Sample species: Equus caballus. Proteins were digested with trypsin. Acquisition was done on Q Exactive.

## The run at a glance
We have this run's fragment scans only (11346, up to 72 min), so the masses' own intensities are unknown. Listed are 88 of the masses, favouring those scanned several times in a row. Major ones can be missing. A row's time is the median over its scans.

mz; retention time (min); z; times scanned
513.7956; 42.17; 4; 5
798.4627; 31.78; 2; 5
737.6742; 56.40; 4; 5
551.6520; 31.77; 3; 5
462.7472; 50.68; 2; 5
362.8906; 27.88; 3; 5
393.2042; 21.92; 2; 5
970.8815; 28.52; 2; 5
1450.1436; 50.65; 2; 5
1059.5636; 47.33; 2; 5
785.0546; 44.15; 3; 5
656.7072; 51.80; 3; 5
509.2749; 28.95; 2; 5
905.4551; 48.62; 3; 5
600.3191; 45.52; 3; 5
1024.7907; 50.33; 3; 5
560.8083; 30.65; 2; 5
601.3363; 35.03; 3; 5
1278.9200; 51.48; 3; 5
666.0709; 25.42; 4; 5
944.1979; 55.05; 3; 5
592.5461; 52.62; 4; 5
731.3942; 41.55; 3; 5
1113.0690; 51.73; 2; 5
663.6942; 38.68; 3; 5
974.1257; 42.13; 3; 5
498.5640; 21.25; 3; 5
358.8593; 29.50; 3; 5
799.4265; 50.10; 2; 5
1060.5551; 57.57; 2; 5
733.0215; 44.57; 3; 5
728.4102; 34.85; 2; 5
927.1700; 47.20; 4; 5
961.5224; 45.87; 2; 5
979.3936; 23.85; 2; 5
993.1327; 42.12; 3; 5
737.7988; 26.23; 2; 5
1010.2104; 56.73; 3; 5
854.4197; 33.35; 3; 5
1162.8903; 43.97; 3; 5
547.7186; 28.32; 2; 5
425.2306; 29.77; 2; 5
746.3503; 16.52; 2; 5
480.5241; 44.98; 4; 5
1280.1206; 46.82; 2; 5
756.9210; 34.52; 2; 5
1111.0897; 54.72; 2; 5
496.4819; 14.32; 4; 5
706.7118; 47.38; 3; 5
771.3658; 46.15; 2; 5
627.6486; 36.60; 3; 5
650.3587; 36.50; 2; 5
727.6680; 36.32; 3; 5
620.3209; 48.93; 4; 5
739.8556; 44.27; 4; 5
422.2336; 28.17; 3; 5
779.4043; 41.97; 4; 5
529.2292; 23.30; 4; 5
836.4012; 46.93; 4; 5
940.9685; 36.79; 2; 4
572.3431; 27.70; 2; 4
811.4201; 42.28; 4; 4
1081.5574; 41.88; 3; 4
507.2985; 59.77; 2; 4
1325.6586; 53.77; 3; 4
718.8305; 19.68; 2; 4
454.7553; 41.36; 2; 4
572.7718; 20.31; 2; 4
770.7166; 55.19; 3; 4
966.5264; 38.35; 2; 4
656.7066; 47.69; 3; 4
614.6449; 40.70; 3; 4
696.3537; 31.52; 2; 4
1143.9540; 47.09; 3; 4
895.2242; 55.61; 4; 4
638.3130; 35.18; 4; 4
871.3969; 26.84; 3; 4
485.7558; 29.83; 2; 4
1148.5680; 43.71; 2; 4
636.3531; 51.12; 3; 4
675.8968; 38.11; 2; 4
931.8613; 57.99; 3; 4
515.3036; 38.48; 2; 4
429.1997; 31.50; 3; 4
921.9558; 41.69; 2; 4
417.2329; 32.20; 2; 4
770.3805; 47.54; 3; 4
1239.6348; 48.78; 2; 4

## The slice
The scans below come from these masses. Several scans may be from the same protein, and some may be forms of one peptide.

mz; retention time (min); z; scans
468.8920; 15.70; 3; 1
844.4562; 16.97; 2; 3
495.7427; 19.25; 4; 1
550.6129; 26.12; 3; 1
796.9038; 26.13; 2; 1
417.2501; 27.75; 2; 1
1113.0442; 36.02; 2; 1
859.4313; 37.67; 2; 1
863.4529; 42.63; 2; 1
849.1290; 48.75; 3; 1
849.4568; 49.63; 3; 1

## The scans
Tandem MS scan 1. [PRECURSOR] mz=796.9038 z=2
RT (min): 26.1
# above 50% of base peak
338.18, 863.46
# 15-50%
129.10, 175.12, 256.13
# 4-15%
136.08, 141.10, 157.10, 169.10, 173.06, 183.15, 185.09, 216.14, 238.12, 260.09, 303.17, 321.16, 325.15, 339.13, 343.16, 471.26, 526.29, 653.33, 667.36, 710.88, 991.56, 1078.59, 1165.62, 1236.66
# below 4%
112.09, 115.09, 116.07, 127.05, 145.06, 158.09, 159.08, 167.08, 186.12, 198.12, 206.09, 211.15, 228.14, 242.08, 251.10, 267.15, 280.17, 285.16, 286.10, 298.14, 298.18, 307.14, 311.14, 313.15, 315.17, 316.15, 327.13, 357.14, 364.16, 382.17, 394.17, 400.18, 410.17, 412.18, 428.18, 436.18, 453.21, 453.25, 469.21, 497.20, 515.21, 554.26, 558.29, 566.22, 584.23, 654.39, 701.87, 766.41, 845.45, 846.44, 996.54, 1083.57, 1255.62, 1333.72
Top hit: GDSPASSKPISIDYR
Confidence: near certain
Source protein: Fibronectin (FN1, Q28377)
Fragment matches: 338.18 y2 | 863.46 y7 | 256.13 SPA internal | 175.12 y1 | 1165.62 y10 | 1078.59 y9 | 169.10 PA internal | 471.26 PASSK internal | 991.56 y8 | 238.12 SPA-H2O internal | 141.10 PA-CO internal | 1236.66 y11 | 216.14 SK internal | 653.33 y5 | 185.09 SP internal | 343.16 SPAS internal | 173.06 b2 | 136.08 immonium Y | 321.16 y2-NH3 | 157.10 SP-CO internal | 667.36 y12++ | 260.09 b3 | 339.13 b4-H2O | 526.29 PISID internal | 710.88 y13++ | 303.17 SSK internal | 183.15 PI-CO internal | 242.08 b3-H2O | 1333.72 y12 | 453.21 y3 | 410.17 b5-H2O | 298.18 PIS internal | 158.09 y1-NH3 | 428.18 b5 | 198.12 SK-H2O internal | 211.15 PI internal | 766.41 y6 | 846.44 y7-NH3 | 357.14 b4 | 584.23 b7-H2O | 497.20 b6-H2O | 515.21 b6 | 285.16 SSK-H2O internal | 436.18 y3-NH3 | 1255.62 b13 | 316.15 SID internal | 167.08 SP-H2O internal | 159.08 AS internal | 298.14 SID-H2O internal | 845.45 y7-H2O | 280.17 PIS-H2O internal | 145.06 a2 | 701.87 y13-H2O++ | 112.09 immonium R-NH3 | 400.18 a5

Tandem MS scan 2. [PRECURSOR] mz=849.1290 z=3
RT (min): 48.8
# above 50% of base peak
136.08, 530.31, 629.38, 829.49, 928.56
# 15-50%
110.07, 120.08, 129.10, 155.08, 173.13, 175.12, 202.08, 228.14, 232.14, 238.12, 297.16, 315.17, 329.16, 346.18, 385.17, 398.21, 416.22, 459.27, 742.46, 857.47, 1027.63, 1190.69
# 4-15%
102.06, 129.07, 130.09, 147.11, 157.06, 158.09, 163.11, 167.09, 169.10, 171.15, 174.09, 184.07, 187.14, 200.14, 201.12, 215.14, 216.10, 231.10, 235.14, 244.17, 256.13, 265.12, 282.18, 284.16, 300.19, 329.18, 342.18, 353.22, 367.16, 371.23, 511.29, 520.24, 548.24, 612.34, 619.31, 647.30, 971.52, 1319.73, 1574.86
Top hit: NSITLTNLNPGTEYVVSIVALNGR
Confidence: near certain
Source protein: Fibronectin (FN1, Q28377)
Fragment matches: 136.08 immonium Y | 629.38 y6 | 829.49 y8 | 928.56 y9 | 530.31 y5 | 202.08 b2 | 459.27 y4 | 315.17 b3 | 346.18 y3 | 398.21 b4-H2O | 238.12 PGT-H2O internal | 742.46 y7 | 175.12 y1 | 297.16 b3-H2O | 385.17 PGTE internal | 228.14 NL internal | 1027.63 y10 | 1190.69 y11 | 416.22 b4 | 173.13 SI-CO internal | 155.08 PG internal | 232.14 y2 | 329.16 y3-NH3 | 857.47 b8 | 511.29 b5-H2O | 215.14 IT internal | 174.09 a2 | 256.13 PGT internal | 548.24 PGTEY internal | 158.09 y1-NH3 | 971.52 b9 | 1574.86 y15 | 329.18 LTN internal | 201.12 SI internal | 612.34 b6-H2O | 102.06 immonium E | 216.10 TN internal | 184.07 b2-H2O | 187.14 IT-CO internal | 647.30 PGTEYV internal | 200.14 NL-CO internal | 231.10 TE internal | 371.23 SIVA internal | 1319.73 y12 | 282.18 VSI-H2O internal | 342.18 NLN internal | 300.19 VSI internal

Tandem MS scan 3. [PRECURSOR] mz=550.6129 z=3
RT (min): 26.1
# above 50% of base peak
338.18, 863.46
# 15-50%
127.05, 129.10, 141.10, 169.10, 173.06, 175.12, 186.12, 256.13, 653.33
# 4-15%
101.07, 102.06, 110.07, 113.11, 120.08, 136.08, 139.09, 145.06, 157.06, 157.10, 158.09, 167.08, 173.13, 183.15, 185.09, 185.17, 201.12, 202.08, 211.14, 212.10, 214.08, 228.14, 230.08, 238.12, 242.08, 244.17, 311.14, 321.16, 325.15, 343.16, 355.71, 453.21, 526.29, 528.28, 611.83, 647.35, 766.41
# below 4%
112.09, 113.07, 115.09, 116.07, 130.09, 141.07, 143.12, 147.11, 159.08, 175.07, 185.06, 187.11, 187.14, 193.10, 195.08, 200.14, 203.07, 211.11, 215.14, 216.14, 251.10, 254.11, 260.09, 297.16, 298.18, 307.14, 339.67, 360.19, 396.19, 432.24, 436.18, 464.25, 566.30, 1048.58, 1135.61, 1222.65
Relative to scan 1, the neutral mass is about 57.02 Da heavier. Recurring here: scan 1's b2, b3, y1, y2, y3, y5, y6 and y7. Moved by the same mass: scan 1's y8 to 1048.58, y9 to 1135.61, y10 to 1222.65.
Top hit: GDSPASSK(+57.02)PISIDYR
Confidence: very likely
Source protein: Fibronectin (FN1, Q28377)
Fragment matches: 338.18 y2 | 863.46 y7 | 169.10 PA internal | 256.13 SPA internal | 141.10 PA-CO internal | 653.33 y5 | 175.12 y1 | 173.06 b2 | 183.15 PI-CO internal | 136.08 immonium Y | 157.10 SP-CO internal | 158.09 y1-NH3 | 145.06 a2 | 185.09 SP internal | 238.12 SPA-H2O internal | 766.41 y6 | 343.16 SPAS internal | 157.06 SS-H2O internal | 647.35 y11++ | 321.16 y2-NH3 | 211.14 PI internal | 453.21 y3 | 611.83 y10++ | 201.12 IS internal | 173.13 IS-CO internal | 528.28 PASSK(+57.02) internal | 167.08 SP-H2O internal | 242.08 b3-H2O | 526.29 PISID internal | 298.18 PIS internal | 159.08 AS internal | 112.09 immonium R-NH3 | 260.09 b3 | 1048.58 y8 | 185.06 DS-H2O internal | 432.24 y7++ | 566.30 y4 | 436.18 y3-NH3 | 175.07 SS internal | 1222.65 y10 | 360.19 SSK(+57.02) internal | 1135.61 y9 | 203.07 DS internal | 464.25 y12+++ | 141.07 AS-H2O internal

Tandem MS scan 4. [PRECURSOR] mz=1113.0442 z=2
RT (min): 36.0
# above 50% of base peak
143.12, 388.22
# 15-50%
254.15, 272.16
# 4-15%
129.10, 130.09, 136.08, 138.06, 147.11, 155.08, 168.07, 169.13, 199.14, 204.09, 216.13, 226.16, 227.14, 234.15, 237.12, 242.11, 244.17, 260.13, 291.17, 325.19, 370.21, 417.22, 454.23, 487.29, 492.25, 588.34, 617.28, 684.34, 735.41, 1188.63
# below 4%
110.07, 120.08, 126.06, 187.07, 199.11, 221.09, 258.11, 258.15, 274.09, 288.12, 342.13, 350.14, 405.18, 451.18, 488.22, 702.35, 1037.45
Top hit: (+57.02)-ITYGETGGNSPVQEFTVPGSK
Confidence: likely
Source protein: Fibronectin (FN1, Q28377), if the peptide is right
Fragment matches: 388.22 y4 | 143.12 a1 | 254.15 b2-H2O | 272.16 b2 | 244.17 a2 | 234.15 y2 | 291.17 y3 | 129.10 y1-H2O | 417.22 b3-H2O | 325.19 PVQ internal | 136.08 immonium Y | 242.11 PGS internal | 370.21 y4-H2O | 487.29 y5 | 454.23 PVQE internal | 147.11 y1 | 588.34 y6 | 492.25 b4 | 735.41 y7 | 1188.63 y11 | 155.08 PG internal | 216.13 y2-H2O | 130.09 y1-NH3 | 221.09 YG internal | 1037.45 b10 | 258.11 QE internal | 350.14 YGE internal | 120.08 immonium F | 702.35 PVQEFT internal | 405.18 QEF internal | 187.07 GE internal | 451.18 TYGE internal | 288.12 GET internal

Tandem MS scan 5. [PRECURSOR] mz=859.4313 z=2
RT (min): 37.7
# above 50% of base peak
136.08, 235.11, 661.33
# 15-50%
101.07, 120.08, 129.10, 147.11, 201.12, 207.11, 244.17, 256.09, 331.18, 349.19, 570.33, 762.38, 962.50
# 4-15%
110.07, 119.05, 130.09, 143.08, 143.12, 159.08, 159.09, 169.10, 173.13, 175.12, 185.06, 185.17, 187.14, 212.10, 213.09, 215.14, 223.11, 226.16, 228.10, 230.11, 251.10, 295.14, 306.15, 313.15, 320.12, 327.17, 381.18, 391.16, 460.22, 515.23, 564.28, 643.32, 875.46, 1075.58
Top hit: YAASSYLSLTPSQW(+15.99)K
Confidence: very likely
Source protein: Immmunoglobulin lambda light chain variable region (IGL, A0A0A1E981)
Fragment matches: 136.08 immonium Y | 661.33 y5 | 235.11 b2 | 207.11 a2 | 129.10 y1-H2O | 762.38 y6 | 962.50 y8 | 101.07 immonium Q | 331.18 y2-H2O | 349.19 y2 | 201.12 LS internal | 147.11 y1 | 159.09 immonium W | 313.15 PSQ internal | 1075.58 y9 | 173.13 LS-CO internal | 215.14 LT internal | 643.32 y5-H2O | 306.15 b3 | 187.14 LT-CO internal | 460.22 y3-NH3 | 223.11 SY-CO internal | 515.23 PSQW(+15.99) internal | 251.10 SY internal | 564.28 y4 | 875.46 y7 | 295.14 PSQ-H2O internal | 212.10 AAS-H2O internal | 230.11 AAS internal | 159.08 AS internal | 130.09 y1-NH3 | 143.08 AA internal

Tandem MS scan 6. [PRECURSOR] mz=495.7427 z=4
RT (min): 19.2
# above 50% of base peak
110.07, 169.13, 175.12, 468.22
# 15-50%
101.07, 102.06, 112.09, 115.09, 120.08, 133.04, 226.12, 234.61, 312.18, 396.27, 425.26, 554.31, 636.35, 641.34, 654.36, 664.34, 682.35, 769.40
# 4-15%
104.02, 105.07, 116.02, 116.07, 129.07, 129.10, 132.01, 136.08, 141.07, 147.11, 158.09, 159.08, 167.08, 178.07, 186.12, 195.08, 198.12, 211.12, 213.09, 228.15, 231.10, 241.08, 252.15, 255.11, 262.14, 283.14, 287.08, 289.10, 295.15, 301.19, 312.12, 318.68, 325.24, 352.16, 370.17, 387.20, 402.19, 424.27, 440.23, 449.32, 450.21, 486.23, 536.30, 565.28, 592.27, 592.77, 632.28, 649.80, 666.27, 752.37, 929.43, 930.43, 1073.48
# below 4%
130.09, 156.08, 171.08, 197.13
Top hit: EEARPVPQGSC(+57.02)QSELHR
Confidence: near certain
Source protein: Insulin-like growth factor-binding protein 4 (IGFBP4, F7B7A1)
Fragment matches: 468.22 b4-H2O | 175.12 y1 | 169.13 PV-CO internal | 110.07 immonium H | 664.34 b6-H2O | 641.34 y5 | 133.04 immonium C(cam) | 312.18 y2 | 425.26 y3 | 226.12 PQ internal | 102.06 a1 | 101.07 immonium Q | 554.31 y4 | 769.40 y6 | 112.09 immonium R-NH3 | 654.36 a6 | 682.35 b6 | 234.61 b4-H2O++ | 1073.48 y9 | 241.08 b2-H2O | 752.37 y6-NH3 | 231.10 a2 | 283.14 b5-H2O++ | 198.12 PQ-CO internal | 424.27 ARPV internal | 592.77 y10-NH3++ | 592.27 y10-H2O++ | 486.23 b4 | 158.09 y1-NH3 | 536.30 y4-H2O | 295.15 y2-NH3 | 649.80 y11++ | 370.17 PQGS internal | 565.28 b5-H2O | 228.15 AR internal | 289.10 C(+57.02)Q internal | 312.12 b3-H2O | 930.43 y7 13C | 929.43 y7 | 197.13 PV internal

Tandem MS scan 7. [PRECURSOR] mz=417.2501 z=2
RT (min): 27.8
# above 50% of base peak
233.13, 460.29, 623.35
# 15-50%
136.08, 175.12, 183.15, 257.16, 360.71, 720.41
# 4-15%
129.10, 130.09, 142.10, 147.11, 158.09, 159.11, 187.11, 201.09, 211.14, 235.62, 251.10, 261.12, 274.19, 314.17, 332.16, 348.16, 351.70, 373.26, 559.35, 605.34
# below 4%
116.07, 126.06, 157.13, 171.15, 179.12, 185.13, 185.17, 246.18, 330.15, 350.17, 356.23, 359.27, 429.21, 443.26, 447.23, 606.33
Top hit: LPYSVVR
Confidence: toss-up
Also possible: IPYSVVR - toss-up
Source protein: Complement C3 (C3, A0A9L0RG95)
Fragment matches for the first candidate: 623.35 y5 | 460.29 y4 | 233.13 PY-CO internal | 175.12 y1 | 720.41 y6 | 136.08 immonium Y | 360.71 y6++ | 257.16 y2-NH3 | 183.15 a2 | 261.12 PY internal | 332.16 YSV-H2O internal | 187.11 SV internal | 211.14 b2 | 605.34 y5-H2O | 274.19 y2 | 158.09 y1-NH3 | 373.26 y3 | 348.16 PYS internal | 251.10 YS internal | 351.70 y6-H2O++ | 159.11 SV-CO internal | 606.33 y5-NH3 | 447.23 PYSV internal | 356.23 y3-NH3 | 330.15 PYS-H2O internal | 443.26 y4-NH3 | 350.17 YSV internal

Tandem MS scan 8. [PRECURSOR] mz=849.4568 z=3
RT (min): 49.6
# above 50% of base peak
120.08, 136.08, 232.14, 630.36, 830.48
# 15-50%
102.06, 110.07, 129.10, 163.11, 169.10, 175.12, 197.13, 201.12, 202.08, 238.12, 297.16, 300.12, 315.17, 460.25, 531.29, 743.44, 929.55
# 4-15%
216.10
Relative to scan 2, the neutral mass is about 0.98 Da heavier. Recurring here: that scan's b2, b3, y1 and y2. Moved by the same mass: that scan's y4 to 460.25, y5 to 531.29, y6 to 630.36, y7 to 743.44, y8 to 830.48.
Top hit: NSITLTNLNPGTEYVVSIVALN(+0.98)GR
Confidence: very likely
Source protein: Fibronectin (FN1, Q28377)
Fragment matches: 136.08 immonium Y | 232.14 y2 | 830.48 y8 | 630.36 y6 | 929.55 y9 | 175.12 y1 | 202.08 b2 | 102.06 immonium E | 297.16 b3-H2O | 460.25 y4 | 315.17 b3 | 531.29 y5 | 201.12 SI internal | 743.44 y7 | 216.10 TN internal

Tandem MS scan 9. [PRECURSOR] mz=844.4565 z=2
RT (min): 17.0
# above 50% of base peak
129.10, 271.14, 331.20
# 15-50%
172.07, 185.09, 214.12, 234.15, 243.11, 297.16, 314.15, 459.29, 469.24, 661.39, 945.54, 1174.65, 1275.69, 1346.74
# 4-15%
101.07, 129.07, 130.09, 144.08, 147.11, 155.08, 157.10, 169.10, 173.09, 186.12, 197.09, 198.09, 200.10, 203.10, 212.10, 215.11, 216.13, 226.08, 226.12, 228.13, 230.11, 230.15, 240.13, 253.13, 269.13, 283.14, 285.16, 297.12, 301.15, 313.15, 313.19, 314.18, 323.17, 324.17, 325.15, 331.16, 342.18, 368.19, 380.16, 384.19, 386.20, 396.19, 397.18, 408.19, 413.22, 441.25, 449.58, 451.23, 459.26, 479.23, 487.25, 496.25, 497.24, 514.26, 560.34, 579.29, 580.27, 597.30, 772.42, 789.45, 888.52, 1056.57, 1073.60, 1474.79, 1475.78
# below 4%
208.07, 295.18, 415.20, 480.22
Top hit: VNGAATTQGVQTTKPSK
Confidence: near certain
Source protein: Immmunoglobulin lambda light chain variable region (IGL, A0A0A1E981)
Fragment matches: 331.20 y3 | 271.14 b3 | 129.10 y1-H2O | 243.11 NGA internal | 945.54 y9 | 314.15 NGAA internal | 214.12 b2 | 1275.69 y12 | 1174.65 y11 | 234.15 y2 | 459.29 y4 | 172.07 NG internal | 185.09 PS internal | 1346.74 y13 | 661.39 y6 | 789.45 y7 | 147.11 y1 | 230.15 TK internal | 101.07 immonium Q | 1073.60 y10 | 314.18 a4 | 230.11 TQ internal | 342.18 b4 | 386.20 TQGV internal | 1056.57 y10-NH3 | 285.16 QGV internal | 313.19 y3-H2O | 325.15 b4-NH3 | 459.26 QTTK internal | 212.10 TQ-H2O internal | 197.09 b2-NH3 | 560.34 y5 | 396.19 b5-NH3 | 324.17 b4-H2O | 157.10 GV internal | 130.09 y1-NH3 | 313.15 TTQ-H2O internal | 253.13 b3-H2O | 497.24 b6-NH3 | 129.07 GA internal | 155.08 AT-H2O internal | 413.22 b5 | 772.42 y7-NH3 | 203.10 TT internal | 200.10 GAA internal | 173.09 AT internal | 1475.78 y15 13C | 496.25 b6-H2O | 1474.79 y15 | 216.13 y2-H2O | 186.12 a2 | 597.30 b7-H2O | 331.16 TTQ internal | 301.15 GAAT internal | 514.26 b6 | 228.13 VQ internal | 144.08 NG-CO internal | 888.52 y8

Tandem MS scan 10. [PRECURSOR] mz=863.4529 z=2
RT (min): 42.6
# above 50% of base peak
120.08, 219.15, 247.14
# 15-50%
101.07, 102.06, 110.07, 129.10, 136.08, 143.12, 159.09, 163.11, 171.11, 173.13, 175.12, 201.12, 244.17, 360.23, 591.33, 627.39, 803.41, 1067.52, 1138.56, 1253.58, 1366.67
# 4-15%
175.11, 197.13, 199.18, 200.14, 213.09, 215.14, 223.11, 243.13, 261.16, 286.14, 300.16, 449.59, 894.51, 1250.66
Top hit: VFIIDATYPDYVGPR
Confidence: near certain
Source protein: Fibroblast activation protein alpha (FAP, A0A3Q2HB68)
Fragment matches: 247.14 b2 | 120.08 immonium F | 219.15 a2 | 136.08 immonium Y | 175.12 y1 | 591.33 y5 | 803.41 y7 | 1253.58 y11 | 1366.67 y12 | 1138.56 y10 | 1067.52 y9 | 360.23 b3 | 213.09 PD internal | 300.16 IDA internal | 261.16 FI internal

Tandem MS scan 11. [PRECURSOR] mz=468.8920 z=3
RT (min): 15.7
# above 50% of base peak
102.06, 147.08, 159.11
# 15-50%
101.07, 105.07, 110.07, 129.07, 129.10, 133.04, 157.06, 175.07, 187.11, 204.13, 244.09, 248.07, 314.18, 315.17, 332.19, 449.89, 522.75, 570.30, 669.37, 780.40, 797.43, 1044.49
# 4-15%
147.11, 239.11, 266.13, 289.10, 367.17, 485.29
Top hit: SSSVSC(+57.02)QVTHQGK
Confidence: near certain
Source protein: Immmunoglobulin lambda light chain variable region (IGL, A0A0A1E981)
Fragment matches: 147.08 a2 | 570.30 y5 | 101.07 immonium Q | 315.17 y3-NH3 | 187.11 y2-NH3 | 175.07 b2 | 157.06 b2-H2O | 669.37 y6 | 248.07 SC(+57.02) internal | 110.07 immonium H | 780.40 y7-NH3 | 797.43 y7 | 204.13 y2 | 1044.49 y9 | 244.09 b3-H2O | 133.04 immonium C(cam) | 332.19 y3 | 522.75 y9++ | 314.18 y3-H2O | 129.10 y1-H2O | 367.17 THQ internal | 147.11 y1 | 266.13 HQ internal | 289.10 C(+57.02)Q internal | 239.11 TH internal

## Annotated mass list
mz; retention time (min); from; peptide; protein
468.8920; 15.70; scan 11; SSSVSC(+57.02)QVTHQGK; IGL
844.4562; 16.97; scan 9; VNGAATTQGVQTTKPSK; IGL
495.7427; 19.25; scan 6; EEARPVPQGSC(+57.02)QSELHR; IGFBP4
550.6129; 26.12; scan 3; GDSPASSK(+57.02)PISIDYR; FN1
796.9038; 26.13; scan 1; GDSPASSKPISIDYR; FN1
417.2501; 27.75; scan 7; LPYSVVR (I or L uncertain); Complement C3 (A0A9L0RG95)
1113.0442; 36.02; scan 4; (+57.02)-ITYGETGGNSPVQEFTVPGSK (uncertain); FN1, if the peptide is right
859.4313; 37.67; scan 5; YAASSYLSLTPSQW(+15.99)K; IGL
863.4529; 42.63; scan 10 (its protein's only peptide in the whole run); VFIIDATYPDYVGPR; FAP (rests on one peptide)
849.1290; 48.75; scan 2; NSITLTNLNPGTEYVVSIVALNGR; FN1
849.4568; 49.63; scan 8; NSITLTNLNPGTEYVVSIVALN(+0.98)GR; FN1

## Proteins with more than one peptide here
- Scans 1, 2, 3 and 8: 2 peptides of Fibronectin (FN1, Q28377). These scans cover residues 1502-1525 and 1616-1630 of its 2477 residues. Scan 4 may belong here too.
- Scans 5, 9 and 11: 3 peptides of Immmunoglobulin lambda light chain variable region (IGL, A0A0A1E981). These scans cover residues 174-190, 196-210 and 212-224 of its 225 residues.